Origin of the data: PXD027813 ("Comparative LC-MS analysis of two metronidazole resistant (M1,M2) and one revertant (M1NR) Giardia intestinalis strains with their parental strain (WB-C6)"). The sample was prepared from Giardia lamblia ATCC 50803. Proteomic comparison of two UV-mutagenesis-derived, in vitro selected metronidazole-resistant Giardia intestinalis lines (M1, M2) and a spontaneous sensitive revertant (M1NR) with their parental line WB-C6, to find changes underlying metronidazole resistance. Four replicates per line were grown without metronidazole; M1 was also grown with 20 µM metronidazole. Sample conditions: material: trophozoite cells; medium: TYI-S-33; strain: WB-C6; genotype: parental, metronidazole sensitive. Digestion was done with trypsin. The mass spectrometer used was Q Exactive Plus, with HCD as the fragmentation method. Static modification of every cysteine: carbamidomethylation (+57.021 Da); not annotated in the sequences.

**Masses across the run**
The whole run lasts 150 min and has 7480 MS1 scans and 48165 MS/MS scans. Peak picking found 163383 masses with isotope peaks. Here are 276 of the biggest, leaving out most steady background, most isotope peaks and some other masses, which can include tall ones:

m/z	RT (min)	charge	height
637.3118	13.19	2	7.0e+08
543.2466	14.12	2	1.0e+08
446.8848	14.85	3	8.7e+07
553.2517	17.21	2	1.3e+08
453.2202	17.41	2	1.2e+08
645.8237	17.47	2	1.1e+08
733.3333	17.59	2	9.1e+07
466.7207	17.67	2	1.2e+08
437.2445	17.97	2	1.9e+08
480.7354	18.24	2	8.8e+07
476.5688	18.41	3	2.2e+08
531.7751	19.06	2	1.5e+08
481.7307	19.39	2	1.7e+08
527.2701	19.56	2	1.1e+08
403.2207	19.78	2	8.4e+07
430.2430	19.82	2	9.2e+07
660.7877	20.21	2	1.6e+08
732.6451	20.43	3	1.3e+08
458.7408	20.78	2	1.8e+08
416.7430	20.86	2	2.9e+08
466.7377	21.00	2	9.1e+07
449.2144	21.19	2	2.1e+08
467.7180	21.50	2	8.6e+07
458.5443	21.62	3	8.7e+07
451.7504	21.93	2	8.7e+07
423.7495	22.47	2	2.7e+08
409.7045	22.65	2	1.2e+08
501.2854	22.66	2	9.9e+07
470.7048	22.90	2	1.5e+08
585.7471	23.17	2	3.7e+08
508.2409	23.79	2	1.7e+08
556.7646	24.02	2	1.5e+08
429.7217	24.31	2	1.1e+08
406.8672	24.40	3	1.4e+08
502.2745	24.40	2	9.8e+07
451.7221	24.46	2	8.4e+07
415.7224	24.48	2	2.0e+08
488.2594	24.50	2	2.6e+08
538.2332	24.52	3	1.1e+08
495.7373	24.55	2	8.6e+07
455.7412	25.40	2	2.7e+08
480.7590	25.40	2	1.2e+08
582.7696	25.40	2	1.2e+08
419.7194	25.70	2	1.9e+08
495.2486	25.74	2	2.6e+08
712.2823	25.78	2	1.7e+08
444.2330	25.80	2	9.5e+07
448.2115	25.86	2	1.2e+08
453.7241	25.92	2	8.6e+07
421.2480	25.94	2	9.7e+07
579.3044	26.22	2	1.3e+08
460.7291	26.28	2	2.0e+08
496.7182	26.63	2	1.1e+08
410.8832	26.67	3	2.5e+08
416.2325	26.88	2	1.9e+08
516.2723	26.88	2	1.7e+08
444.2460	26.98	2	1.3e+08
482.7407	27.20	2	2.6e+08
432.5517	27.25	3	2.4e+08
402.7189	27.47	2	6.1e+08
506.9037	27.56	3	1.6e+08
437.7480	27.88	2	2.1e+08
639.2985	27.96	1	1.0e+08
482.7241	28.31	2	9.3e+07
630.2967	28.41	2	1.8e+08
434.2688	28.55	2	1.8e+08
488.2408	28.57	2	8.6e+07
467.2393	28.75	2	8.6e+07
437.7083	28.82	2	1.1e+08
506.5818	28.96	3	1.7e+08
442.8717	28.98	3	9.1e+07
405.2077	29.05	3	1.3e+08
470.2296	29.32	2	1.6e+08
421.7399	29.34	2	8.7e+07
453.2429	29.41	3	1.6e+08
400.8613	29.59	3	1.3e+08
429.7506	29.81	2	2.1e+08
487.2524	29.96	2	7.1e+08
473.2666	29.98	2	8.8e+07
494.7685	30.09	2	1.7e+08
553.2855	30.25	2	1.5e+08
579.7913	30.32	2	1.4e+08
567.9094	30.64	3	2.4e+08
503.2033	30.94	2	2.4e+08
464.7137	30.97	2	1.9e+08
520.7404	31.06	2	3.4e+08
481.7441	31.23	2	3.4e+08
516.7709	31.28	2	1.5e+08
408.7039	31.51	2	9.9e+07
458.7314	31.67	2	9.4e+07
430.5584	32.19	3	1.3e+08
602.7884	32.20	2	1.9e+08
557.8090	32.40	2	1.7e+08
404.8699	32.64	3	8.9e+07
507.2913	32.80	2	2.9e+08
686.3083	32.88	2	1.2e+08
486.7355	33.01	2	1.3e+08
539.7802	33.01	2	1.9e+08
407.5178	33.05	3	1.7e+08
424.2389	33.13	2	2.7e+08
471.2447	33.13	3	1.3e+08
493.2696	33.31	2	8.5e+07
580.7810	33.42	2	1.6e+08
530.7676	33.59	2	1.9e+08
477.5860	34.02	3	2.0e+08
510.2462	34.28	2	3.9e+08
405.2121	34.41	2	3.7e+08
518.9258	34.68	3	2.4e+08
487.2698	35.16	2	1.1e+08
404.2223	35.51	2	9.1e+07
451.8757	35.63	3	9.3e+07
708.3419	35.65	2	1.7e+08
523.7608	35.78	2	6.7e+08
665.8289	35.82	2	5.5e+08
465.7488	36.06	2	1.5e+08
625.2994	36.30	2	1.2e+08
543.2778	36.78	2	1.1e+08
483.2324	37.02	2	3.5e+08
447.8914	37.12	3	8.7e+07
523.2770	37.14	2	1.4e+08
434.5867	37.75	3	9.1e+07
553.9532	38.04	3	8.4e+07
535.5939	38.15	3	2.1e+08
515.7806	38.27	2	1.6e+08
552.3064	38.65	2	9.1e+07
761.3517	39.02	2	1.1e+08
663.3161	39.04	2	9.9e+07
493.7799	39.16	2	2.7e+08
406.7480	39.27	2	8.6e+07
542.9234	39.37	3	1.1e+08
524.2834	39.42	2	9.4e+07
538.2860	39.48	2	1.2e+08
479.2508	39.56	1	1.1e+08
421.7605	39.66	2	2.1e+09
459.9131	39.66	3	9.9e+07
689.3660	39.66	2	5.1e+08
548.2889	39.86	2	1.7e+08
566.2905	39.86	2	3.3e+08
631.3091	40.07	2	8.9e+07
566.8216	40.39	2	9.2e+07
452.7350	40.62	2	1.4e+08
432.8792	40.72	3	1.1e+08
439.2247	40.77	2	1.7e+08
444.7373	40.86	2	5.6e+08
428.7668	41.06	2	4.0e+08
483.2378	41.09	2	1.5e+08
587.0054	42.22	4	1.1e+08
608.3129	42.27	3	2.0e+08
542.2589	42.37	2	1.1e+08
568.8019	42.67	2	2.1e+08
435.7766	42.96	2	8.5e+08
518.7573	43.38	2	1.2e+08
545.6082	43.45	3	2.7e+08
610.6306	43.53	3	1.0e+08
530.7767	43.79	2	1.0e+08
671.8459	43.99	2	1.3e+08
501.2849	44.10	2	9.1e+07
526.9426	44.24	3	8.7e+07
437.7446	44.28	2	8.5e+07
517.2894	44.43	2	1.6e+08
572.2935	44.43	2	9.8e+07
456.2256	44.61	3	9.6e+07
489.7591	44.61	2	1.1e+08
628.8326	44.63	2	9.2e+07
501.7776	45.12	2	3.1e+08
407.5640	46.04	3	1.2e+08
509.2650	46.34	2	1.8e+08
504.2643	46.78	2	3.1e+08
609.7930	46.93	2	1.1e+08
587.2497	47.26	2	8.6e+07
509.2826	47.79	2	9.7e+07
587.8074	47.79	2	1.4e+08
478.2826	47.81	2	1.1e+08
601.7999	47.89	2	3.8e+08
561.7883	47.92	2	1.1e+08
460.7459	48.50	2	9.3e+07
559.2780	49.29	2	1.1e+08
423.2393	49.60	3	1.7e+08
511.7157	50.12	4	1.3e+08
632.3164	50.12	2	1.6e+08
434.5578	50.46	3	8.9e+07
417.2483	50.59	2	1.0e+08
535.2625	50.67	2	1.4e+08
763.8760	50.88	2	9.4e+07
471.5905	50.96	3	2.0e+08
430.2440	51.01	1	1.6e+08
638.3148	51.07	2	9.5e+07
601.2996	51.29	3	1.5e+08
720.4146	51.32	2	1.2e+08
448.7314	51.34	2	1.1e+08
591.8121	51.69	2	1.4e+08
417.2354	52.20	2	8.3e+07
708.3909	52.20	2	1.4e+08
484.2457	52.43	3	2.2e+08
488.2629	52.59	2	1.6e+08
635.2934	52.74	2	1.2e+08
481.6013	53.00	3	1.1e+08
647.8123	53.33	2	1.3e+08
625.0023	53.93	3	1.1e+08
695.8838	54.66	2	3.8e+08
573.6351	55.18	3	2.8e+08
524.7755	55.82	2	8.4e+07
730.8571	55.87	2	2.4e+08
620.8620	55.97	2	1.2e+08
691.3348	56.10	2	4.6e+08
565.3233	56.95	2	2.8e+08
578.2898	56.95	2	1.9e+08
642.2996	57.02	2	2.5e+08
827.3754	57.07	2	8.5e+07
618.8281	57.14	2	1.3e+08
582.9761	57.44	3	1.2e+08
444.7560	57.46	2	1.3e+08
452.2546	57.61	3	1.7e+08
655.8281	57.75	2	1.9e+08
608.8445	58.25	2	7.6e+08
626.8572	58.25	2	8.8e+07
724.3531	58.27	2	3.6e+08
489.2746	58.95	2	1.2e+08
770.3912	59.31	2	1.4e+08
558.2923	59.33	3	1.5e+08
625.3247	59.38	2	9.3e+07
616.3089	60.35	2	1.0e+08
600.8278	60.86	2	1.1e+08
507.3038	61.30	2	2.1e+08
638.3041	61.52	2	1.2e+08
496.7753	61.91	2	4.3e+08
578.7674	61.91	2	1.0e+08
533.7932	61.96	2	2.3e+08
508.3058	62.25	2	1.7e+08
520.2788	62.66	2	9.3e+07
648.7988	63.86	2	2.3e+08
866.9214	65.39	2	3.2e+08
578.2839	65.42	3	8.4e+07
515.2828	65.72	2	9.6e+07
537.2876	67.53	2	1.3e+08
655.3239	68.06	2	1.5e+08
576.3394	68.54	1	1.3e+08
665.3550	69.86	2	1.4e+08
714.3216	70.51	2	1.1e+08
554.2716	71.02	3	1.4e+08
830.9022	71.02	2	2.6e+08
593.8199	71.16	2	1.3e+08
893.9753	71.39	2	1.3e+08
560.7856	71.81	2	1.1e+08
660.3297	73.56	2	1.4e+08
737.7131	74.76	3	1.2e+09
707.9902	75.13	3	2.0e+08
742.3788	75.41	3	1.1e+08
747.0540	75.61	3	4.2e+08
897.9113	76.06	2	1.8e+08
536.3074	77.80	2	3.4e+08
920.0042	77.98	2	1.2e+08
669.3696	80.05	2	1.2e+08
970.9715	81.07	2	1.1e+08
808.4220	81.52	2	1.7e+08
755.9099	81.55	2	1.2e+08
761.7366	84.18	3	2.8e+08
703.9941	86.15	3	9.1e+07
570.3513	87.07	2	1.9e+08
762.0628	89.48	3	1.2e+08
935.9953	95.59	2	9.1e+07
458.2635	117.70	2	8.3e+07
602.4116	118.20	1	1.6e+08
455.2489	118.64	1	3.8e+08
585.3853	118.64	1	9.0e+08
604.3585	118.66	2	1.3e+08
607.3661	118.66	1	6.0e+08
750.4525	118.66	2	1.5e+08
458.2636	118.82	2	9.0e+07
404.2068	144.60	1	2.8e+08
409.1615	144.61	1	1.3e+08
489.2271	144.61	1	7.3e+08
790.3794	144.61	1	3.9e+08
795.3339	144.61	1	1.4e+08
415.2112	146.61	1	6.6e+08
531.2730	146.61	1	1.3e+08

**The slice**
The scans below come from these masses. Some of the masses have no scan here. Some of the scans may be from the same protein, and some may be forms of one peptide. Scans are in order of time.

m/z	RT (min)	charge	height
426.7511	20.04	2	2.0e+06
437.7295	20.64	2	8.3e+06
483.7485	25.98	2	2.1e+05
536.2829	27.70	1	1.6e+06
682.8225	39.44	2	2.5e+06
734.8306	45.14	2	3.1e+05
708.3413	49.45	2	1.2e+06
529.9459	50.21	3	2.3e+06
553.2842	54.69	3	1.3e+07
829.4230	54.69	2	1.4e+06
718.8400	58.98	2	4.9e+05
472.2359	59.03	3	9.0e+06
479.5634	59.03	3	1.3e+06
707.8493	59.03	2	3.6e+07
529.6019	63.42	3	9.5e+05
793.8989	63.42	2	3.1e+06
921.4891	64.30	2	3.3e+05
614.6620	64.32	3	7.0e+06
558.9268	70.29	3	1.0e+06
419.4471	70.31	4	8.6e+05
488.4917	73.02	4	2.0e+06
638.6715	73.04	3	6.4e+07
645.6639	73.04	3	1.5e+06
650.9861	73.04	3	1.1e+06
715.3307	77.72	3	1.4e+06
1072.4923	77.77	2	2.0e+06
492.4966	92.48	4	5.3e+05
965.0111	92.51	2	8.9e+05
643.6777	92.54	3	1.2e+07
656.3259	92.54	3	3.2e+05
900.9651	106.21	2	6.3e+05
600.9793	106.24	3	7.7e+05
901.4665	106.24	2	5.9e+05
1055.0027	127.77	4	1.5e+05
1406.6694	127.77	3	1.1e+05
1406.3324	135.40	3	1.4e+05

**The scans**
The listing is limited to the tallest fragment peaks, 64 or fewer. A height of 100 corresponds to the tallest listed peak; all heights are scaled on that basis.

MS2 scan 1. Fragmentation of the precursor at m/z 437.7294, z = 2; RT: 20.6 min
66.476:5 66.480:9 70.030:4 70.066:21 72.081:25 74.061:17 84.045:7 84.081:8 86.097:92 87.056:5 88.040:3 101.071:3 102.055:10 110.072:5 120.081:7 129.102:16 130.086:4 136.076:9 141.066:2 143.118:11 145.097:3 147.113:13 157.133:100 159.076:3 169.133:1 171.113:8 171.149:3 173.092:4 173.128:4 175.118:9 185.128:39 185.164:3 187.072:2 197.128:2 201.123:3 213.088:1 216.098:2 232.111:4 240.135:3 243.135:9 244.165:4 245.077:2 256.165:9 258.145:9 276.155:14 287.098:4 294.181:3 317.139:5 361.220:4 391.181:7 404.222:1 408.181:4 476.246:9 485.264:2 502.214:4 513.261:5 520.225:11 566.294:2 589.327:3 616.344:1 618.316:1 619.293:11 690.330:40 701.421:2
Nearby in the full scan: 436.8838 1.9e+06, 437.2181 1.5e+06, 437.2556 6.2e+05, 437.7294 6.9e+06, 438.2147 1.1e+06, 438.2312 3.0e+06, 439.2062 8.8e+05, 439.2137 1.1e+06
Interpreted peaks:
147.113 y1 +K
276.155 y2 +E
391.181 y3 +D
520.225 y4 +E
619.293 y5 +V
690.330 y6 +A
185.128 b2 +AL
256.165 b3 +A
129.102 y1-18
130.086 y1-17
258.145 y2-18
502.214 y4-18
157.133 a2
143.118 internal AV-28
171.113 internal AV
245.077 internal ED
72.081 immonium V
84.045 immonium E-18
84.081 immonium K-17
86.097 immonium L/I
88.040 immonium D
102.055 immonium E
Candidate peptides:
#1 ALAVEDEK (0.99)
From: Ankyrin repeat protein 1 (GL50803_0027925, A8B440)

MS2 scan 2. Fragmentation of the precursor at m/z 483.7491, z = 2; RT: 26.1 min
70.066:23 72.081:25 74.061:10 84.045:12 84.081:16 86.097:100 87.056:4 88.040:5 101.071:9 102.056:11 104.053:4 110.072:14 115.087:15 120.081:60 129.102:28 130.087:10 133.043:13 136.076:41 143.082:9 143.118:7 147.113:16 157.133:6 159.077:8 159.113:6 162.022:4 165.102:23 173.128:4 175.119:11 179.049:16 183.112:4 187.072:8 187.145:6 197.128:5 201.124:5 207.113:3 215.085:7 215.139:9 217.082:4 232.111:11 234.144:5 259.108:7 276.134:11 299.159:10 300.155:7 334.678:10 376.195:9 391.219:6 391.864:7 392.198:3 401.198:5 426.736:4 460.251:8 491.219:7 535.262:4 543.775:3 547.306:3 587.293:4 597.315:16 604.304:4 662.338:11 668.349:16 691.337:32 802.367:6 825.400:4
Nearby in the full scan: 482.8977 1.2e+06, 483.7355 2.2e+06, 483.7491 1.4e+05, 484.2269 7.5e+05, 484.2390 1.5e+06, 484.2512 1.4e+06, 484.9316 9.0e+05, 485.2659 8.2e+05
Interpreted peaks:
147.113 y1 +K
234.144 y2 +S
547.306 y5 +ALE
143.082 b2 +AA
491.219 b5 +YNA
604.304 b6 +L
129.102 y1-18
130.087 y1-17
587.293 b6-17
802.367 b8-18
115.087 a2
84.045 immonium E-18
84.081 immonium K-17
86.097 immonium L/I
87.056 immonium N
102.056 immonium E
136.076 immonium Y
Candidate peptides:
#1 AAYNALESK (0.99)
From: Ankyrin repeat protein 1 (GL50803_0027925, A8B440)

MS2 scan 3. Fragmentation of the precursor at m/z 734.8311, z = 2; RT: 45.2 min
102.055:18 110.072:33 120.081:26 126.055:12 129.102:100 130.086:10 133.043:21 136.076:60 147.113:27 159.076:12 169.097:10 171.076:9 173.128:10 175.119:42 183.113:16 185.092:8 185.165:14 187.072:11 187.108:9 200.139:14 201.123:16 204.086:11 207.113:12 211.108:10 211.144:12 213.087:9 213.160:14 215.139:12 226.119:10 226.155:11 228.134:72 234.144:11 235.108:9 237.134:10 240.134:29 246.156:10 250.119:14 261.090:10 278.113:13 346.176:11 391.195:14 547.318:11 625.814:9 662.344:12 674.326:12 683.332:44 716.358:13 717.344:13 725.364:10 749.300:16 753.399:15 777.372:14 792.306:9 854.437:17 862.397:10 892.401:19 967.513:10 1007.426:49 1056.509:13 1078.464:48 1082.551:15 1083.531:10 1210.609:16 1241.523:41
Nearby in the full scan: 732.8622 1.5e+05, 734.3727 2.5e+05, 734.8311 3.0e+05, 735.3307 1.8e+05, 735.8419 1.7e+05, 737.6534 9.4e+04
Interpreted peaks:
175.119 y1 +R
246.156 y2 +A
547.318 y5 +TSI
662.344 y6 +D
777.372 y7 +D
892.401 y8 +D
1007.426 y9 +D
1078.464 y10 +A
1241.523 y11 +Y
228.134 b2 +IN
391.195 b3 +Y
211.108 b2-17
200.139 a2
136.076 immonium Y
Candidate peptides:
#1 INYADDDDTSIAR (0.99)
From: Ankyrin repeat protein 1 (GL50803_0027925, A8B440)

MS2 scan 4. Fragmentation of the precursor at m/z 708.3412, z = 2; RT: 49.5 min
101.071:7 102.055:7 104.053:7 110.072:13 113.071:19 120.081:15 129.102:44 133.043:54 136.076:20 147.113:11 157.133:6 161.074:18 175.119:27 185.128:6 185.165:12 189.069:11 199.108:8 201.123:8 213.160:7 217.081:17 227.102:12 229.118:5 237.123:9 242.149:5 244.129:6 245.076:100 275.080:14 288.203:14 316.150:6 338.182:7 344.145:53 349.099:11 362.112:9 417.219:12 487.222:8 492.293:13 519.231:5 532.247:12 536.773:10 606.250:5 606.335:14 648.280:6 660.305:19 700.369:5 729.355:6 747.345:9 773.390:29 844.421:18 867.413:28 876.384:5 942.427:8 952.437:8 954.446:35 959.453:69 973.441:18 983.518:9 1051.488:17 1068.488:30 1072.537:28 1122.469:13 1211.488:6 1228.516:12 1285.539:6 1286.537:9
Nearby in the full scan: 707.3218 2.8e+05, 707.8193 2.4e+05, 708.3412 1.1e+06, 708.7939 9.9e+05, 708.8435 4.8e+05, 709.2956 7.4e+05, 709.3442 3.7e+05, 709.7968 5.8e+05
Interpreted peaks:
175.119 y1 +R
417.219 y3 +QN
532.247 y4 +D
660.305 y5 +Q
773.390 y6 +L
844.421 y7 +A
959.453 y8 +N[+0.9840]
1072.537 y9 +L
536.773 y9^2
245.076 b2 +DE
344.145 b3 +V
942.427 y8-17
867.413 b8-17
217.081 a2
316.150 a3
157.133 internal AL-28
185.128 internal AL
185.165 internal VL-28
201.123 internal EV-28
213.160 internal VL
229.118 internal EV
242.149 internal LQ
101.071 immonium Q
102.055 immonium E
Candidate peptides:
#1 DEVLN[+0.9840]ALQDQNR (0.99)
From: Ankyrin repeat protein 1 (GL50803_0027925, A8B440)

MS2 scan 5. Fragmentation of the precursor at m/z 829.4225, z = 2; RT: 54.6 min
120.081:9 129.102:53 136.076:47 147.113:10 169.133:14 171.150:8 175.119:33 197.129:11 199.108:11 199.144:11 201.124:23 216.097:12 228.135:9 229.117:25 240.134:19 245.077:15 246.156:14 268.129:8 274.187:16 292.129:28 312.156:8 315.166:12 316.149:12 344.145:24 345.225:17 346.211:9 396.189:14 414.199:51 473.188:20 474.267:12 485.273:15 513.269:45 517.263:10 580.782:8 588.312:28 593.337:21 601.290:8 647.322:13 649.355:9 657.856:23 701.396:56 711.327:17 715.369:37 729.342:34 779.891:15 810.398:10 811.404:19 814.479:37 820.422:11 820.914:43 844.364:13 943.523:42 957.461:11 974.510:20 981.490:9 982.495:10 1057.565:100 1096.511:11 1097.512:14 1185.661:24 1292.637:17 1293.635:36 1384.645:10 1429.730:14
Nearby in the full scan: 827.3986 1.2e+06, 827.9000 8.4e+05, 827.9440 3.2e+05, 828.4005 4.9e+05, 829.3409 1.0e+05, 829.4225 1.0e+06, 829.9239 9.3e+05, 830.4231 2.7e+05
Interpreted peaks:
175.119 y1 +R
246.156 y2 +A
345.225 y3 +V
474.267 y4 +E
588.312 y5 +N
701.396 y6 +L
814.479 y7 +I
943.523 y8 +E
1057.565 y9 +N
1185.661 y10 +K
593.337 y10^2
657.856 y11^2 +E
1429.730 y12 +D
715.369 y12^2
779.891 y13^2 +E
229.117 b2 +VE
344.145 b3 +D
473.188 b4 +E
601.290 b5 +K
844.364 b7 +NE
957.461 b8 +I
201.124 a2
316.149 a3
820.422 p-18^2
820.914 p-17^2
228.135 internal LN
245.077 internal ED
414.199 internal NEVA
485.273 internal KNEI
Candidate peptides:
#1 VEDEKNEILNEVAR (0.99)
From: Ankyrin repeat protein 1 (GL50803_0027925, A8B440)

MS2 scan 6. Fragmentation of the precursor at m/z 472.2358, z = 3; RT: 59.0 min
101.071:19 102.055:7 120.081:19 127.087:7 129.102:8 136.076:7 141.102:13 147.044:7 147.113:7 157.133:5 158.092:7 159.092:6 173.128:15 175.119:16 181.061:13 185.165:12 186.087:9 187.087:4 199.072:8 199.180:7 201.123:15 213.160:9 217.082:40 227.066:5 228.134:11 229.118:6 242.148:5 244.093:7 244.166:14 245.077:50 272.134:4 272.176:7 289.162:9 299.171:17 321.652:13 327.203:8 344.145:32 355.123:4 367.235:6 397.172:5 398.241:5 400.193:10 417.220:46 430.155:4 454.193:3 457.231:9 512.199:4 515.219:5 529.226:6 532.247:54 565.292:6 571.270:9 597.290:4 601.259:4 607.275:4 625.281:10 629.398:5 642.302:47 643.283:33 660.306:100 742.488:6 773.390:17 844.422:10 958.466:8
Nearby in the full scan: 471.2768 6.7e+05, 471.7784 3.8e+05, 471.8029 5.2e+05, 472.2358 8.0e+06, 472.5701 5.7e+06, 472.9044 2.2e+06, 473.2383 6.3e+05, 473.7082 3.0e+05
Relative to scan 4, the neutral mass is about 0.98 Da lighter. Recurring here: scan 4's b2, b3, y1, y3, y4, y5, y6 and y7. Shifted by that mass: that scan's y8 to 958.466.
Interpreted peaks:
175.119 y1 +R
289.162 y2 +N
417.220 y3 +Q
532.247 y4 +D
660.306 y5 +Q
773.390 y6 +L
844.422 y7 +A
958.466 y8 +N
245.077 b2 +DE
344.145 b3 +V
457.231 b4 +L
571.270 b5 +N
158.092 y1-17
272.134 y2-17
400.193 y3-17
515.219 y4-17
643.283 y5-17
321.652 y5-18^2
227.066 b2-18
625.281 b6-17
217.082 a2
185.165 internal VL-28
186.087 internal NA
201.123 internal EV-28
213.160 internal VL
228.134 internal LN
229.118 internal EV
242.148 internal LQ
244.093 internal QD
299.171 internal LNA
327.203 internal VLN
398.241 internal VLNA
101.071 immonium Q
102.055 immonium E
Candidate peptides:
#1 DEVLNALQDQNR (0.99)
From: Ankyrin repeat protein 1 (GL50803_0027925, A8B440)

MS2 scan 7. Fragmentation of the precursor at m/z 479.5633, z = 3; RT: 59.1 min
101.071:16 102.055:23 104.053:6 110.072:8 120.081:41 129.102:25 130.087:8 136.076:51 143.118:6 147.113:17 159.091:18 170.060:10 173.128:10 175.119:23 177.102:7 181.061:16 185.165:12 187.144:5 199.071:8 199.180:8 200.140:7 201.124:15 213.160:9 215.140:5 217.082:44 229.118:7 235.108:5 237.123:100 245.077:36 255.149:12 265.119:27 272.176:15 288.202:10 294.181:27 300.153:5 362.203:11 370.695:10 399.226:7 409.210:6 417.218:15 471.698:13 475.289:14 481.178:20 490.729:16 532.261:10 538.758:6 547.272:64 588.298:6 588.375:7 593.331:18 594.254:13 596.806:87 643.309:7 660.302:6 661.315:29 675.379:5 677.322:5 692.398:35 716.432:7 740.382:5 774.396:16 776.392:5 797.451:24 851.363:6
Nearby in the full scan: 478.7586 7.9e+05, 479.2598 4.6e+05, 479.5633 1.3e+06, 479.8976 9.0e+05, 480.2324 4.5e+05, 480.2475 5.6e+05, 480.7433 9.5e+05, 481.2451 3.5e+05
Against scan 6, the neutral mass is about 21.98 Da heavier. The peaks in common include scan 6's b2, y1 and y3.
Interpreted peaks:
175.119 y1 +R
417.218 y3 +QN
490.729 y8^2
547.272 y9^2 +L
596.806 y10^2 +V
245.077 b2 +DE
538.758 y9-17^2
588.298 y10-17^2
217.082 a2
101.071 immonium Q
102.055 immonium E
Candidate peptides:
#1 DEVLNALQDQNR, carrying a sodium ion in place of a proton (+21.982 Da) at an undetermined site (0.90)
From: Ankyrin repeat protein 1 (GL50803_0027925, A8B440)

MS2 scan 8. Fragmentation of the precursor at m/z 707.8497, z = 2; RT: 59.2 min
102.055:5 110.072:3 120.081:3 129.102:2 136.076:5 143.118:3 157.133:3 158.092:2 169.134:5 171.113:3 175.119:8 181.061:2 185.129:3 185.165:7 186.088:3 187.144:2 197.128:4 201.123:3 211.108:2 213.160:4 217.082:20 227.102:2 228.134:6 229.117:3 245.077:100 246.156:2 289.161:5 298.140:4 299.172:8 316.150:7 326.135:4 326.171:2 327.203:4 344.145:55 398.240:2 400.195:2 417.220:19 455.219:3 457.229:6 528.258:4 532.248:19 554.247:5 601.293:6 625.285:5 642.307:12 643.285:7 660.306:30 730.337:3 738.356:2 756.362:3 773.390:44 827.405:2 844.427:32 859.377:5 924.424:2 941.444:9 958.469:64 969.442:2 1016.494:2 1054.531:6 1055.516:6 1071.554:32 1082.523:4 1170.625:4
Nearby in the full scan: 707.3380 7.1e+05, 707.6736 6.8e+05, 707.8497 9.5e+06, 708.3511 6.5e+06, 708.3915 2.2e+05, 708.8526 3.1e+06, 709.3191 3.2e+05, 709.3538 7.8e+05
The same neutral mass as scan 6, at another charge and at about the same time. Recurring here: scan 6's y1, y2, y3, y4, y5, y6, y7 and y8.
Interpreted peaks:
175.119 y1 +R
289.161 y2 +N
417.220 y3 +Q
532.248 y4 +D
660.306 y5 +Q
773.390 y6 +L
844.427 y7 +A
958.469 y8 +N
1071.554 y9 +L
1170.625 y10 +V
245.077 b2 +DE
344.145 b3 +V
457.229 b4 +L
642.307 b6 +NA
158.092 y1-17
400.195 y3-17
643.285 y5-17
756.362 y6-17
827.405 y7-17
941.444 y8-17
1054.531 y9-17
326.135 b3-18
554.247 b5-17
625.285 b6-17
217.082 a2
316.150 a3
157.133 internal AL-28
185.129 internal AL
185.165 internal VL-28
186.088 internal NA
201.123 internal EV-28
211.108 internal EV-18
213.160 internal VL
228.134 internal LN
229.117 internal EV
299.172 internal LNA
327.203 internal VLN
398.240 internal VLNA
102.055 immonium E
Candidate peptides:
#1 DEVLNALQDQNR (0.99)
From: Ankyrin repeat protein 1 (GL50803_0027925, A8B440)

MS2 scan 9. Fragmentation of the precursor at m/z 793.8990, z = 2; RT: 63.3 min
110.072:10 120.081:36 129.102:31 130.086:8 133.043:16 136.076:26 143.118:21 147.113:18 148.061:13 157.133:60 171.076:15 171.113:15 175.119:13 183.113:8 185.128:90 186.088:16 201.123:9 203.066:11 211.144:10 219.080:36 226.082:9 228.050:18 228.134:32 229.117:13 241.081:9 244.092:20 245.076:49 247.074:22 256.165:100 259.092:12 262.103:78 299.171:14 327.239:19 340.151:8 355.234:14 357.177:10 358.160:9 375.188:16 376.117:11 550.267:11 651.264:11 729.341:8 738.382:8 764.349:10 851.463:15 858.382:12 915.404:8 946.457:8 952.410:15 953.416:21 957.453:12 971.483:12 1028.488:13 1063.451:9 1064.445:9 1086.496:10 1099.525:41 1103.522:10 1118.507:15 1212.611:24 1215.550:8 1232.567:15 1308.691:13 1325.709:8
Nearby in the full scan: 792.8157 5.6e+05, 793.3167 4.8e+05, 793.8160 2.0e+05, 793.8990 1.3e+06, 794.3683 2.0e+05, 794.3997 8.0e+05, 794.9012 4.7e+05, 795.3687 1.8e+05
Relative to scan 1, the neutral mass is about 712.34 Da heavier. The peaks in common include scan 1's b2 and b3. Shifted by that mass: scan 1's y3 to 1103.522 (y9 here), y4 to 1232.567 (y10 here).
Interpreted peaks:
148.061 y1 +E
262.103 y2 +N
375.188 y3 +L
1103.522 y9
1232.567 y10 +E
185.128 b2 +AL
256.165 b3 +A
355.234 b4 +V
1099.525 b10
550.267 b10^2
1212.611 b11 +I
244.092 y2-18
245.076 y2-17
357.177 y3-18
358.160 y3-17
1086.496 y9-17
157.133 a2
327.239 a4
143.118 internal AV-28
171.113 internal AV
201.123 internal VE-28
228.134 internal LN
229.117 internal VE
Candidate peptides:
#1 ALAVEDEKNEILNE (0.99)
From: Ankyrin repeat protein 1 (GL50803_0027925, A8B440)

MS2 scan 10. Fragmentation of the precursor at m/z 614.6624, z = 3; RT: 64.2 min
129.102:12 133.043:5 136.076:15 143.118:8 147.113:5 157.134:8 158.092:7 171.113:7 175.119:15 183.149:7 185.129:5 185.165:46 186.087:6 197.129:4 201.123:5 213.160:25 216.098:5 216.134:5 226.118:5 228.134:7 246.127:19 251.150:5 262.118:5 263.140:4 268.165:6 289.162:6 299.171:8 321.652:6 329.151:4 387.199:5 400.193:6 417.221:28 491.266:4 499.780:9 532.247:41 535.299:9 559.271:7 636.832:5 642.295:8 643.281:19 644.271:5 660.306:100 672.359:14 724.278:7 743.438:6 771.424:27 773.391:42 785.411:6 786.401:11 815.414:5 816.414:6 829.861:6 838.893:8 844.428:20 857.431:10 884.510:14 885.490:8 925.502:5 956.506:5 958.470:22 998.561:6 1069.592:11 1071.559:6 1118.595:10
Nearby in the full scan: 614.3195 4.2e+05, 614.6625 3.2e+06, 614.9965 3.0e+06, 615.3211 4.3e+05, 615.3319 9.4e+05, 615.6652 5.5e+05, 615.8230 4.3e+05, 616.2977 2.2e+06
Relative to scan 6, this peptide measures about 427.28 Da heavier. Recurring here: scan 6's y1, y2, y3, y4, y5, y6, y7 and y8. Shifted by that mass: scan 6's b2 to 672.359 (b6 here), b3 to 771.424 (b7 here), b4 to 884.510 (b8 here), b5 to 998.561 (b9 here).
Interpreted peaks:
175.119 y1 +R
289.162 y2 +N
417.221 y3 +Q
532.247 y4 +D
660.306 y5 +Q
773.391 y6 +L
387.199 y6^2
844.428 y7 +A
958.470 y8 +N
1071.559 y9 +L
815.414 y14^2
213.160 b2 +IV
672.359 b6
771.424 b7 +V
884.510 b8 +L
998.561 b9 +N
499.780 b9^2
1069.592 b10 +A
535.299 b10^2
158.092 y1-17
400.193 y3-17
642.295 y5-18
643.281 y5-17
321.652 y5-18^2
491.266 b9-17^2
185.165 a2
157.134 internal AL-28
185.129 internal AL
186.087 internal NA
216.134 internal SK
228.134 internal LN
299.171 internal LNA
Candidate peptides:
#1 IVSKDEVLNALQDQNR (0.99)
From: Ankyrin repeat protein 1 (GL50803_0027925, A8B440)

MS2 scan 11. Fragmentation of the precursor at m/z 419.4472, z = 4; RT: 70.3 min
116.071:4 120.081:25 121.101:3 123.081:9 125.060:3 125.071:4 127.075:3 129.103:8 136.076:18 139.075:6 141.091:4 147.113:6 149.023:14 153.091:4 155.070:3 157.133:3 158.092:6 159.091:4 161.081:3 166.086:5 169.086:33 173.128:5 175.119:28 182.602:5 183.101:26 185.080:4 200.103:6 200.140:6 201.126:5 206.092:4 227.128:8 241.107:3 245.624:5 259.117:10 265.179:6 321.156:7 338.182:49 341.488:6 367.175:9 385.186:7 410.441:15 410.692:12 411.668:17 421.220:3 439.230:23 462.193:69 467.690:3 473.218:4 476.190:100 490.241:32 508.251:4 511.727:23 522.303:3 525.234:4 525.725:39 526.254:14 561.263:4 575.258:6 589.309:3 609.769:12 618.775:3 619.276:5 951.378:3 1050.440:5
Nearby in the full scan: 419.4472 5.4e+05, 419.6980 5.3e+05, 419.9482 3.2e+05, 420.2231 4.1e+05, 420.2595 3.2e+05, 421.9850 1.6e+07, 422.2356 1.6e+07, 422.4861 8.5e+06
Interpreted peaks:
175.119 y1 +R
338.182 y2 +Y
439.230 y3 +T
200.103 b2 +AQ
951.378 b8
1050.440 b9 +V
158.092 y1-17
321.156 y2-17
161.081 y2-17^2
421.220 y3-18
508.251 y4-18
136.076 immonium Y
Candidate peptides:
#1 AQVEEINEVVSTYR, carrying a calcium ion in place of two protons (+37.947 Da) at an undetermined site (0.90)
From: Ankyrin repeat protein 1 (GL50803_0027925, A8B440)

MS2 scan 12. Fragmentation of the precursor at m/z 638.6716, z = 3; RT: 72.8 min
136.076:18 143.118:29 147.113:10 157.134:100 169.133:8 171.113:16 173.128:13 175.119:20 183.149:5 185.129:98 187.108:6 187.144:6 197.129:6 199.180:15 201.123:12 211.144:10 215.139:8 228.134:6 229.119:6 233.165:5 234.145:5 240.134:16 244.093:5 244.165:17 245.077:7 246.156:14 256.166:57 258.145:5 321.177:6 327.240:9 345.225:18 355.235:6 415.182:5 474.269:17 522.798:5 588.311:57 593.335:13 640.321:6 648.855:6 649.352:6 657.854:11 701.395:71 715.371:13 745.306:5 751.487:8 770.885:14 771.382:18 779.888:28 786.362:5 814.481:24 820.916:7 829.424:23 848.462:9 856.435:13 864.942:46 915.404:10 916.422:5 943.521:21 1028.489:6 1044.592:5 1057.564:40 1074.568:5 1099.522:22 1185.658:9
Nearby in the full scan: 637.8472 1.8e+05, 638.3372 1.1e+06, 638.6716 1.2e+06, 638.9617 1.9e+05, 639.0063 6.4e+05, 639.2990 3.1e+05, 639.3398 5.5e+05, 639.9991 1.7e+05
Interpreted peaks:
175.119 y1 +R
246.156 y2 +A
345.225 y3 +V
474.269 y4 +E
588.311 y5 +N
701.395 y6 +L
814.481 y7 +I
943.521 y8 +E
1057.564 y9 +N
1185.658 y10 +K
593.335 y10^2
657.854 y11^2 +E
715.371 y12^2 +D
779.888 y13^2 +E
829.424 y14^2 +V
864.942 y15^2 +A
185.129 b2 +AL
256.166 b3 +A
355.235 b4 +V
856.435 b8
1099.522 b10 +NE
648.855 y11-18^2
770.885 y13-18^2
771.382 y13-17^2
820.916 y14-17^2
157.134 a2
327.240 a4
143.118 internal AV-28
171.113 internal AV
201.123 internal VE-28
228.134 internal LN
229.119 internal VE
240.134 internal EK-18
244.093 internal NE
245.077 internal ED
258.145 internal EK
415.182 internal AVED
649.352 y11-18^2 M+1
Candidate peptides:
#1 ALAVEDEKNEILNEVAR selected as M+1 (0.99)
From: Ankyrin repeat protein 1 (GL50803_0027925, A8B440)

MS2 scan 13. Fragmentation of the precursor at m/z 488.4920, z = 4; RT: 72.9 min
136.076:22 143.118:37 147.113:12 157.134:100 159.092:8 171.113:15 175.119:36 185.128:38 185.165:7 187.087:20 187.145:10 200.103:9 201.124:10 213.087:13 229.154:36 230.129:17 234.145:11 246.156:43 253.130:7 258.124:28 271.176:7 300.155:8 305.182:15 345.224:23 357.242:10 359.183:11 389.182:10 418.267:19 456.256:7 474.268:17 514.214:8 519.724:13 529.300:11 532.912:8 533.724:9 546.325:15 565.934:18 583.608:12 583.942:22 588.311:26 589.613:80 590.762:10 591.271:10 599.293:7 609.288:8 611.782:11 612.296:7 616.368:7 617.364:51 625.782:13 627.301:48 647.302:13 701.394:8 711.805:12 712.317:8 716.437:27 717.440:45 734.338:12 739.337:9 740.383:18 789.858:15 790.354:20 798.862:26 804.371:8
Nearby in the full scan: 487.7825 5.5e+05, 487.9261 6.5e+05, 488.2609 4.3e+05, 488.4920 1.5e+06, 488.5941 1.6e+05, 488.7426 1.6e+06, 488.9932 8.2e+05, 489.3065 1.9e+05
Relative to scan 5, the neutral mass is about 293.11 Da heavier. The peaks in common include scan 5's y1, y2, y3, y4, y5 and y6.
Interpreted peaks:
175.119 y1 +R
246.156 y2 +A
345.224 y3 +V
474.268 y4 +E
588.311 y5 +N
701.394 y6 +L
734.338 y12^2
798.862 y13^2 +E
532.912 y13^3
565.934 y14^3 +V
589.613 y15^3 +A
627.301 y16^3 +L
185.128 b2 +AL
625.782 b11^2
456.256 y4-18
789.858 y13-18^2
790.354 y13-17^2
157.134 a2
143.118 internal AV-28
171.113 internal AV
300.155 internal AVE
Candidate peptides:
#1 ALAVEDEKNEILNEVAR plus a calcium ion in place of two protons (+37.947 Da), site not determined (0.90)
From: Ankyrin repeat protein 1 (GL50803_0027925, A8B440)

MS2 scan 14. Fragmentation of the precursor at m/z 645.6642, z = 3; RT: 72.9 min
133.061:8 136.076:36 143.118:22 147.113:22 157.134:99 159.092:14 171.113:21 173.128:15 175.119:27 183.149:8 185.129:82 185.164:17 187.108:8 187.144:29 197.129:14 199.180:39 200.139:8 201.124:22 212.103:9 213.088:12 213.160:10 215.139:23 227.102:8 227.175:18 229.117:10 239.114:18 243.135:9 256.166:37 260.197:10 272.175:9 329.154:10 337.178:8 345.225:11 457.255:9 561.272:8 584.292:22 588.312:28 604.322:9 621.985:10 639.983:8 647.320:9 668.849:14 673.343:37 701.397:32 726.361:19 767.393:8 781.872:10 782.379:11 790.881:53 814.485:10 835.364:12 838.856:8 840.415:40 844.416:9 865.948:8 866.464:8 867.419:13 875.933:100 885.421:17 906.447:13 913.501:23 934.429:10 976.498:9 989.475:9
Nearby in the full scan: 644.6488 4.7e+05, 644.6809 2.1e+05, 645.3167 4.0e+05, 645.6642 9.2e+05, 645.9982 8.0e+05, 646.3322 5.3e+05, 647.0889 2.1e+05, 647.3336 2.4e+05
Against scan 13, this peptide measures about 15.97 Da lighter. Recurring here: that scan's b2, y1, y3, y5 and y6. Moved by the same mass, divided by the ion's charge: scan 13's y12^2 to 726.361, y13^2 to 790.881, y15^3 to 584.292, y16^3 to 621.985.
Interpreted peaks:
175.119 y1 +R
345.225 y3 +VA
588.312 y5 +NE
701.397 y6 +L
814.485 y7 +I
668.849 y11^2
726.361 y12^2 +D
790.881 y13^2 +E
840.415 y14^2 +V
875.933 y15^2 +A
584.292 y15^3
621.985 y16^3 +L
185.129 b2 +AL
256.166 b3 +A
781.872 y13-18^2
867.419 y15-17^2
157.134 a2
143.118 internal AV-28
171.113 internal AV
199.180 internal IL-28
201.124 internal VE-28
215.139 internal EI-28
227.175 internal IL
229.117 internal VE
243.135 internal EI
782.379 y13-18^2 M+1
Candidate peptides:
#1 ALAVEDEKNEILNEVAR plus a sodium ion in place of a proton (+21.982 Da), site not determined (0.90)
From: Ankyrin repeat protein 1 (GL50803_0027925, A8B440)

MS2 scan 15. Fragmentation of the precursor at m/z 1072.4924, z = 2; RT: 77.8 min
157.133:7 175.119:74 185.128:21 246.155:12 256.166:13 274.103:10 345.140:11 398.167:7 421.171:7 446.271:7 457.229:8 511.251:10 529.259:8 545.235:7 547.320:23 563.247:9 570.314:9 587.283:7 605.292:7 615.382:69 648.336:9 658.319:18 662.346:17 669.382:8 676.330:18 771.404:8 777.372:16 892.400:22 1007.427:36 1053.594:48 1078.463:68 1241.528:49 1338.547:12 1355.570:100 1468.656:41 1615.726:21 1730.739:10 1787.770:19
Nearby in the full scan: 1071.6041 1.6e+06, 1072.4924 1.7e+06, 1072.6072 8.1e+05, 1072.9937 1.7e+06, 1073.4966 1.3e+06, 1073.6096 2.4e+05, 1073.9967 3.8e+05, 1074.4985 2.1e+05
Relative to scan 3, this peptide measures about 675.32 Da heavier. Shared peaks include scan 3's y2, y5, y6, y7, y8, y9, y10 and y11.
Interpreted peaks:
175.119 y1 +R
246.155 y2 +A
446.271 y4 +SI
547.320 y5 +T
662.346 y6 +D
777.372 y7 +D
892.400 y8 +D
1007.427 y9 +D
1078.463 y10 +A
1241.528 y11 +Y
1355.570 y12 +N
1468.656 y13 +I
1615.726 y14 +F
1730.739 y15 +D
1787.770 y16 +G
185.128 b2 +IA
256.166 b3 +A
529.259 b6 +TGD
676.330 b7 +F
1338.547 y12-17
511.251 b6-18
658.319 b7-18
771.404 b8-18
157.133 a2
648.336 a7
274.103 internal TGD
345.140 internal ATGD
421.171 internal TGDF
Candidate peptides:
#1 IAATGDFINYADDDDTSIAR (0.99)
From: Ankyrin repeat protein 1 (GL50803_0027925, A8B440)

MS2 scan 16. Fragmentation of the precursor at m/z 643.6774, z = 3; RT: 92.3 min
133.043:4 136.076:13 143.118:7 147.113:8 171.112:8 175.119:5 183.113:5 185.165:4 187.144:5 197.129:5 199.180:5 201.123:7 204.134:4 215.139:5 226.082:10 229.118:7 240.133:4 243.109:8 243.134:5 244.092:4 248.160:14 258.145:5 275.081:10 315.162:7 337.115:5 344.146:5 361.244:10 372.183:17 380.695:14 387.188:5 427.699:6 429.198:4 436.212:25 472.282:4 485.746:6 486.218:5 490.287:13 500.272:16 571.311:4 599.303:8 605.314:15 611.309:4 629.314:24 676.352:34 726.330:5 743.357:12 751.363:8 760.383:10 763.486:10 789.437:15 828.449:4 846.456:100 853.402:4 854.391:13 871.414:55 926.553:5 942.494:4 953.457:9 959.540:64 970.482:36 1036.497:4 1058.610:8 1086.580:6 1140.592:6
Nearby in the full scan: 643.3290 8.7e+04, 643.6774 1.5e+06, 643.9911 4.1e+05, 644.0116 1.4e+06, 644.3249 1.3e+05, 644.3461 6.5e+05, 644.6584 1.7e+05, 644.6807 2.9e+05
Interpreted peaks:
147.113 y1 +K
248.160 y2 +T
361.244 y3 +L
490.287 y4 +E
605.314 y5 +D
676.352 y6 +A
789.437 y7 +L
846.456 y8 +G
959.540 y9 +I
1058.610 y10 +V
258.145 b2 +KE
387.188 b3 +E
500.272 b4 +L
629.314 b5 +E
315.162 b5^2
743.357 b6 +N
372.183 b6^2
871.414 b7 +Q
436.212 b7^2
970.482 b8 +V
485.746 b8^2
1140.592 b10 +IG
472.282 y4-18
828.449 y8-18
240.133 b2-18
611.309 b5-18
726.330 b6-17
853.402 b7-18
854.391 b7-17
427.699 b7-17^2
953.457 b8-17
942.494 a8
143.118 internal IG-28
171.112 internal IG
187.144 internal LT-28
197.129 internal LT-18
215.139 internal LT
226.082 internal EN-18
243.109 internal NQ
243.134 internal EL
244.092 internal EN
429.198 internal LADE
486.218 internal ELEN
Candidate peptides:
#1 KEELENQVIGLADELTK (0.99)
From: Ankyrin repeat protein 1 (GL50803_0027925, A8B440)

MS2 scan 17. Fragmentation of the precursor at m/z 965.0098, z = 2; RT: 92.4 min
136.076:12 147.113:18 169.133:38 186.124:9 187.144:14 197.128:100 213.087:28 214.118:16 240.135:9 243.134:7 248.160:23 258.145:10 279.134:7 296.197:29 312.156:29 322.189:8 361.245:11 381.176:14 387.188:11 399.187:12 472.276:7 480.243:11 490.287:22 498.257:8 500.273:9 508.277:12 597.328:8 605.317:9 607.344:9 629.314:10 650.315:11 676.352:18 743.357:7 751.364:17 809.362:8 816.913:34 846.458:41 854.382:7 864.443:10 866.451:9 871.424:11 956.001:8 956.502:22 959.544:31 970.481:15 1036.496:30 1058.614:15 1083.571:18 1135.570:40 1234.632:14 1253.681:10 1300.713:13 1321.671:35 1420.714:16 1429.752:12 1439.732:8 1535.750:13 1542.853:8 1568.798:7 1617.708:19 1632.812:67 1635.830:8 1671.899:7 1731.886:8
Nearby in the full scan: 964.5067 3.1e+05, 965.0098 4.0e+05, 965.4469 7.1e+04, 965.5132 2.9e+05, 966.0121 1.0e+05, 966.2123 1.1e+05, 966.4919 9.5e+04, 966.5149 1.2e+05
Same neutral mass as scan 16, in a different charge state and at about the same time. The peaks in common include scan 16's y2, y3, y4, y5, y6, y8, y9 and y10.
Interpreted peaks:
147.113 y1 +K
248.160 y2 +T
361.245 y3 +L
490.287 y4 +E
605.317 y5 +D
676.352 y6 +A
846.458 y8 +GL
959.544 y9 +I
1058.614 y10 +V
1300.713 y12 +NQ
1429.752 y13 +E
1542.853 y14 +L
1671.899 y15 +E
258.145 b2 +KE
387.188 b3 +E
500.273 b4 +L
629.314 b5 +E
743.357 b6 +N
871.424 b7 +Q
970.481 b8 +V
1083.571 b9 +I
1253.681 b11 +GL
1439.732 b13 +AD
1568.798 b14 +E
472.276 y4-18
240.135 b2-18
854.382 b7-17
956.001 p-18^2
956.502 p-17^2
Candidate peptides:
#1 KEELENQVIGLADELTK (0.99)
From: Ankyrin repeat protein 1 (GL50803_0027925, A8B440)

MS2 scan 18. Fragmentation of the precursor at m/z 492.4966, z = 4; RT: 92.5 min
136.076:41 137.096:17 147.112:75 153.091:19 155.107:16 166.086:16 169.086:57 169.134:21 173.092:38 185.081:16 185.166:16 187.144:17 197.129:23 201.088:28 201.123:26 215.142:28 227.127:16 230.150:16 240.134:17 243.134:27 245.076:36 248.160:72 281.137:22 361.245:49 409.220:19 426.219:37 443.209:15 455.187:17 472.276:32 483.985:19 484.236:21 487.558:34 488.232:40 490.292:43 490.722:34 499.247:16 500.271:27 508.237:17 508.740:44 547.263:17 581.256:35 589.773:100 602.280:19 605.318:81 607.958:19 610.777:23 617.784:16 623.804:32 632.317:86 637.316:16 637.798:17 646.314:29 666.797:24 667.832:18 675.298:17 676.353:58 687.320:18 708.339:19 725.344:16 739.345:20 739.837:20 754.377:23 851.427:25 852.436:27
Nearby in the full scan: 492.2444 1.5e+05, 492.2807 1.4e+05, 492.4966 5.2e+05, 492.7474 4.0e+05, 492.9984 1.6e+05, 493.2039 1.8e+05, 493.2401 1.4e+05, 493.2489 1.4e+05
Against scan 16, this peptide measures about 37.95 Da heavier. Shared peaks include that scan's b4, y1, y2, y3, y4, y5 and y6. Moved by the same mass, divided by the ion's charge: that scan's b7^2 to 455.187.
Interpreted peaks:
147.112 y1 +K
248.160 y2 +T
361.245 y3 +L
490.292 y4 +E
605.318 y5 +D
676.353 y6 +A
500.271 b4
455.187 b7^2 +E[+37.9469]NQ
589.773 b10^2 +VIG
646.314 b11^2 +L
739.345 b13^2 +AD
472.276 y4-18
725.344 y13-18^2
240.134 b2-18
581.256 b10-17^2
637.798 b11-17^2
230.150 a2
Candidate peptides:
#1 KEELENQVIGLADELTK and a calcium ion in place of two protons (+37.947 Da), position not fixed by the fragments (0.90)
From: Ankyrin repeat protein 1 (GL50803_0027925, A8B440)

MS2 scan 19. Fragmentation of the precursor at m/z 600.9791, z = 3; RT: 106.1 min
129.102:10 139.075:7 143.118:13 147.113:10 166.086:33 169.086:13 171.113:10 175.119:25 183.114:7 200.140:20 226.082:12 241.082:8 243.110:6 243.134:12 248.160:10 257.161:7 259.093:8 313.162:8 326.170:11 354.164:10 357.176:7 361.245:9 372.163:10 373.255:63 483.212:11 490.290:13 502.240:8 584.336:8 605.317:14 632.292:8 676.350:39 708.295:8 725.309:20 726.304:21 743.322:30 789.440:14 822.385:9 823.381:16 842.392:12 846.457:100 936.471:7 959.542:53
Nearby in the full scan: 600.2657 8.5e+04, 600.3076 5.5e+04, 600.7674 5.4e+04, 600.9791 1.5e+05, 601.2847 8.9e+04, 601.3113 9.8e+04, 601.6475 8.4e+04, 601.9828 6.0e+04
Compared with scan 17, this peptide measures about 128.09 Da lighter. Shared peaks include scan 17's y1, y2, y3, y4, y5, y6, y8 and y9. Moved by the same mass: that scan's b3 to 259.093 (b2 here), b7 to 743.322 (b6 here), b8 to 842.392 (b7 here).
Interpreted peaks:
147.113 y1 +K
248.160 y2 +T
361.245 y3 +L
490.290 y4 +E
605.317 y5 +D
676.350 y6 +A
789.440 y7 +L
846.457 y8 +G
959.542 y9 +I
259.093 b2 +EE
743.322 b6
842.392 b7 +V
129.102 y1-18
241.082 b2-18
354.164 b3-18
483.212 b4-18
725.309 b6-18
143.118 internal IG-28
171.113 internal IG
243.110 internal NQ
243.134 internal EL
357.176 internal LEN
Candidate peptides:
#1 EELENQVIGLADELTK (0.99)
From: Ankyrin repeat protein 1 (GL50803_0027925, A8B440)

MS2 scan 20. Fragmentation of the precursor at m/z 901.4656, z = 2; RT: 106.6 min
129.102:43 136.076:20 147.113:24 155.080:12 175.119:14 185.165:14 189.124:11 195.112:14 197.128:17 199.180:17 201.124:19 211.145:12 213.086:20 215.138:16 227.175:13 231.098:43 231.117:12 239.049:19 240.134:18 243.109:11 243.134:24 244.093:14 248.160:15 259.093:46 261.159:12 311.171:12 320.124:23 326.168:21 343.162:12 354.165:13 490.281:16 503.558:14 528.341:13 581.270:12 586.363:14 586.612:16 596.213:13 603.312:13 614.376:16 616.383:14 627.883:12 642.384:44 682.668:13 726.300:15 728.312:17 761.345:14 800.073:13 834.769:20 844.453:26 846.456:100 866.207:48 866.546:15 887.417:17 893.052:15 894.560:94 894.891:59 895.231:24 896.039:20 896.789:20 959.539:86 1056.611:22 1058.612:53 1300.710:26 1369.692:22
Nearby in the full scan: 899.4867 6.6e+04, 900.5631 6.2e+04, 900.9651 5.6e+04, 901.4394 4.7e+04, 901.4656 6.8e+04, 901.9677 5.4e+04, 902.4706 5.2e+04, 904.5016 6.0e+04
Interpreted peaks:
147.113 y1 +K
248.160 y2 +T
490.281 y4 +EL
846.456 y8
959.539 y9 +I
1058.612 y10 +V
1300.710 y12 +NQ
259.093 b2 +EE
129.102 y1-18
354.165 b3-18
726.300 b6-17
231.098 a2
Candidate peptides:
#1 EELENQVIGLADELTK selected as M+1 (0.99)
From: Ankyrin repeat protein 1 (GL50803_0027925, A8B440)

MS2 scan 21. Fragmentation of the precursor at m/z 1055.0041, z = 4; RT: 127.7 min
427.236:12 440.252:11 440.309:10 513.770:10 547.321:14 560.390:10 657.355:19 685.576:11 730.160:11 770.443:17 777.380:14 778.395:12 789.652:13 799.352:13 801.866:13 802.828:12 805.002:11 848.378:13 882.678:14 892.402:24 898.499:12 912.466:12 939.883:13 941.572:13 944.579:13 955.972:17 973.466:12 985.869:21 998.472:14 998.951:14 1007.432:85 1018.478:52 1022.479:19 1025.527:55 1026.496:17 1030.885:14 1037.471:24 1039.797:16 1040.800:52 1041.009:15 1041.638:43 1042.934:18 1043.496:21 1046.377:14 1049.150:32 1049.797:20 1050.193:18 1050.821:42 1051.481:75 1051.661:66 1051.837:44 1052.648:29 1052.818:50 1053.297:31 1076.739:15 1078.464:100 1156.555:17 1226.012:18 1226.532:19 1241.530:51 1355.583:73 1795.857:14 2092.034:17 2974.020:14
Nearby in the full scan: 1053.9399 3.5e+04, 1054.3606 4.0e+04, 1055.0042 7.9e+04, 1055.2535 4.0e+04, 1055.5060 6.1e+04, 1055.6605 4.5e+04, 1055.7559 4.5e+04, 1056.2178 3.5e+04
Interpreted peaks:
547.321 y5
777.380 y7 +DD
892.402 y8 +D
1007.432 y9 +D
1078.464 y10 +A
1241.530 y11 +Y
1355.583 y12 +N
657.355 b7
770.443 b8 +L
898.499 b9 +Q
799.352 y14-18^2
440.252 b5-18
Candidate peptides:
#1 SSVALQALQN[+0.9840]GISNLEDPFSIAATGDFINYADDDDTSIAR selected as M+1 (0.65)
#2 SSVALQALQNGISN[+0.9840]LEDPFSIAATGDFINYADDDDTSIAR selected as M+1 (0.15)
#3 SSVALQALQNGISNLEDPFSIAATGDFINYADDDDTSIAR selected as M+2 (0.10)
Either deamidation, or the instrument picked a heavier isotope.
From: Ankyrin repeat protein 1 (GL50803_0027925, A8B440)

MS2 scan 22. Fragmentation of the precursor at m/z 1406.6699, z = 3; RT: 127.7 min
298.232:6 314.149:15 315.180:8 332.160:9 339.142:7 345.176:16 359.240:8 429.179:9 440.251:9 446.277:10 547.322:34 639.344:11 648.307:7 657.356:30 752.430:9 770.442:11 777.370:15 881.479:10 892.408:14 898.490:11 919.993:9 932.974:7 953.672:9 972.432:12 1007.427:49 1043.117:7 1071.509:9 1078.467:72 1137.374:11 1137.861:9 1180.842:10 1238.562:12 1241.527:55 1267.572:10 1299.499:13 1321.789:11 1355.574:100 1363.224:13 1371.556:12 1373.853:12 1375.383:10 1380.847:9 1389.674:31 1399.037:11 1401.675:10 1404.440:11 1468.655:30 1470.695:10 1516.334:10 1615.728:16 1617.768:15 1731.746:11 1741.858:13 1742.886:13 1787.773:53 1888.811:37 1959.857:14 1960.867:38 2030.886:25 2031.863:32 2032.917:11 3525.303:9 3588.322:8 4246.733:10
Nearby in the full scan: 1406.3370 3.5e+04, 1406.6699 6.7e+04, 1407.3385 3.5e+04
Interpreted peaks:
359.240 y3 +IAR
446.277 y4 +S
547.322 y5 +T
777.370 y7 +DD
892.408 y8 +D
1007.427 y9 +D
1078.467 y10 +A
1241.527 y11 +Y
1355.574 y12 +N
1468.655 y13 +I
1615.728 y14 +F
1787.773 y16 +GD
1888.811 y17 +T
1959.857 y18 +A
2030.886 y19 +A
345.176 b4
657.356 b7 +LQA
770.442 b8 +L
898.490 b9 +Q
1741.858 b17
440.251 b5-18
639.344 b7-18
752.430 b8-18
881.479 b9-17
314.149 internal PFS-18
332.160 internal PFS
1960.867 y18 M+1
Candidate peptides:
#1 SSVALQALQN[+0.9840]GISNLEDPFSIAATGDFINYADDDDTSIAR selected as M+2 (0.75)
#2 SSVALQALQNGISN[+0.9840]LEDPFSIAATGDFINYADDDDTSIAR selected as M+2 (0.10)
From: Ankyrin repeat protein 1 (GL50803_0027925, A8B440)

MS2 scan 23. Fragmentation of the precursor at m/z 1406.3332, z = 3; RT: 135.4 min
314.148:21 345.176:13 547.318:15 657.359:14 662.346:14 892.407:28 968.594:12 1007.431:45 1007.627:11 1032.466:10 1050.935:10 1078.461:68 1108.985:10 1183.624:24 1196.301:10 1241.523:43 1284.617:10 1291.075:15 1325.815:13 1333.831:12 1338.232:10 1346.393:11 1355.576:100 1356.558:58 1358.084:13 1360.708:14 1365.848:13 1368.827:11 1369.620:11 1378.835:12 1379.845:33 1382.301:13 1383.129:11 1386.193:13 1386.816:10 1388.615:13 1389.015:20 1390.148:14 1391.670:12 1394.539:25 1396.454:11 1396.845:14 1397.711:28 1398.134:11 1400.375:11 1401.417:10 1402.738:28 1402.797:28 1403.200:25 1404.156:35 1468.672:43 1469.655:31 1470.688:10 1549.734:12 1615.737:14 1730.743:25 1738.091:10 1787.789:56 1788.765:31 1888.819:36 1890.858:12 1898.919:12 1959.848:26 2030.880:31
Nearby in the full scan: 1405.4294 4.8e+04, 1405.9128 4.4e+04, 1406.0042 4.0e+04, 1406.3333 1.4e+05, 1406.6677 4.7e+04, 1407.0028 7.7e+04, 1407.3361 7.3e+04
Interpreted peaks:
547.318 y5
662.346 y6 +D
892.407 y8 +DD
1007.431 y9 +D
1078.461 y10 +A
1241.523 y11 +Y
1355.576 y12 +N
1468.672 y13 +I
1615.737 y14 +F
1730.743 y15 +D
1787.789 y16 +G
1888.819 y17 +T
1959.848 y18 +A
2030.880 y19 +A
345.176 b4
657.359 b7 +LQA
1183.624 b12
Candidate peptides:
#1 SSVALQALQN[+0.9840]GISNLEDPFSIAATGDFINYADDDDTSIAR selected as M+1 (0.85)
#2 none of these (0.15)
From: Ankyrin repeat protein 1 (GL50803_0027925, A8B440)

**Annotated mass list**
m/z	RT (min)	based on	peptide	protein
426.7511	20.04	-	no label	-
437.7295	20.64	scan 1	ALAVEDEK	Ankyrin repeat protein 1 (A8B440)
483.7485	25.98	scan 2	AAYNALESK	Ankyrin repeat protein 1 (A8B440)
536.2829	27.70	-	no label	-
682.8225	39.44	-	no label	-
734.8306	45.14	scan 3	INYADDDDTSIAR	Ankyrin repeat protein 1 (A8B440)
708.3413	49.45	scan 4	DEVLN[+0.9840]ALQDQNR	Ankyrin repeat protein 1 (A8B440)
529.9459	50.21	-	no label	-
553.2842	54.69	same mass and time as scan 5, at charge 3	VEDEKNEILNEVAR	Ankyrin repeat protein 1 (A8B440)
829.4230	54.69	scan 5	VEDEKNEILNEVAR	Ankyrin repeat protein 1 (A8B440)
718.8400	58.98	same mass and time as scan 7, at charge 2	DEVLNALQDQNR with a sodium ion in place of a proton (+21.982 Da); the site is not settled	Ankyrin repeat protein 1 (A8B440)
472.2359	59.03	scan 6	DEVLNALQDQNR	Ankyrin repeat protein 1 (A8B440)
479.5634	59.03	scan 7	DEVLNALQDQNR + a sodium ion in place of a proton (+21.982 Da) (site open)	Ankyrin repeat protein 1 (A8B440)
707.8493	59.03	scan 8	DEVLNALQDQNR	Ankyrin repeat protein 1 (A8B440)
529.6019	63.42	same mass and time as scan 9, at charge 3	ALAVEDEKNEILNE	Ankyrin repeat protein 1 (A8B440)
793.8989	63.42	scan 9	ALAVEDEKNEILNE	Ankyrin repeat protein 1 (A8B440)
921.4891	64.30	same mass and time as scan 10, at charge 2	IVSKDEVLNALQDQNR	Ankyrin repeat protein 1 (A8B440)
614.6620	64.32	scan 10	IVSKDEVLNALQDQNR	Ankyrin repeat protein 1 (A8B440)
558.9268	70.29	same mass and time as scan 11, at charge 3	AQVEEINEVVSTYR plus a calcium ion in place of two protons (+37.947 Da), site not determined	Ankyrin repeat protein 1 (A8B440)
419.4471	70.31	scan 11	AQVEEINEVVSTYR plus a calcium ion in place of two protons (+37.947 Da), site not determined	Ankyrin repeat protein 1 (A8B440)
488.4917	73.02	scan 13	ALAVEDEKNEILNEVAR, carrying a calcium ion in place of two protons (+37.947 Da) at an undetermined site	Ankyrin repeat protein 1 (A8B440)
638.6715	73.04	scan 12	ALAVEDEKNEILNEVAR selected as M+1	Ankyrin repeat protein 1 (A8B440)
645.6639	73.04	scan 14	ALAVEDEKNEILNEVAR, carrying a sodium ion in place of a proton (+21.982 Da) at an undetermined site	Ankyrin repeat protein 1 (A8B440)
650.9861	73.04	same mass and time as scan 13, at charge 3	ALAVEDEKNEILNEVAR and a calcium ion in place of two protons (+37.947 Da), position not fixed by the fragments	Ankyrin repeat protein 1 (A8B440)
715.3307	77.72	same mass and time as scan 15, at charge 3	IAATGDFINYADDDDTSIAR	Ankyrin repeat protein 1 (A8B440)
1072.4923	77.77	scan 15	IAATGDFINYADDDDTSIAR	Ankyrin repeat protein 1 (A8B440)
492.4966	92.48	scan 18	KEELENQVIGLADELTK with a calcium ion in place of two protons (+37.947 Da) (unlocalised)	Ankyrin repeat protein 1 (A8B440)
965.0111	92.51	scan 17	KEELENQVIGLADELTK	Ankyrin repeat protein 1 (A8B440)
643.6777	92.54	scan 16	KEELENQVIGLADELTK	Ankyrin repeat protein 1 (A8B440)
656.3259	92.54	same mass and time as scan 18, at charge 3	KEELENQVIGLADELTK with a calcium ion in place of two protons (+37.947 Da); the site is not settled	Ankyrin repeat protein 1 (A8B440)
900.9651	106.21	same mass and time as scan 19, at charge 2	EELENQVIGLADELTK	Ankyrin repeat protein 1 (A8B440)
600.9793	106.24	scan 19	EELENQVIGLADELTK	Ankyrin repeat protein 1 (A8B440)
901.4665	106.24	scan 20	EELENQVIGLADELTK selected as M+1	Ankyrin repeat protein 1 (A8B440)
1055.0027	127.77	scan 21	SSVALQALQN[+0.9840]GISNLEDPFSIAATGDFINYADDDDTSIAR selected as M+1 (uncertain)	Ankyrin repeat protein 1 (A8B440)
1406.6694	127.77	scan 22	SSVALQALQN[+0.9840]GISNLEDPFSIAATGDFINYADDDDTSIAR selected as M+2 (uncertain)	Ankyrin repeat protein 1 (A8B440)
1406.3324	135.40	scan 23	SSVALQALQN[+0.9840]GISNLEDPFSIAATGDFINYADDDDTSIAR selected as M+1	Ankyrin repeat protein 1 (A8B440)

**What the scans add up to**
- Scans 1, 2, 3, 4, 5, 6, 7, 8, 9, 10, 11, 12, 13, 14, 15, 16, 17, 18, 19, 20, 21, 22 and 23: 13 peptides of Ankyrin repeat protein 1 (GL50803_0027925, A8B440). These scans cover residues 383-398, 451-464, 467-483 and 486-551 of its 786 residues.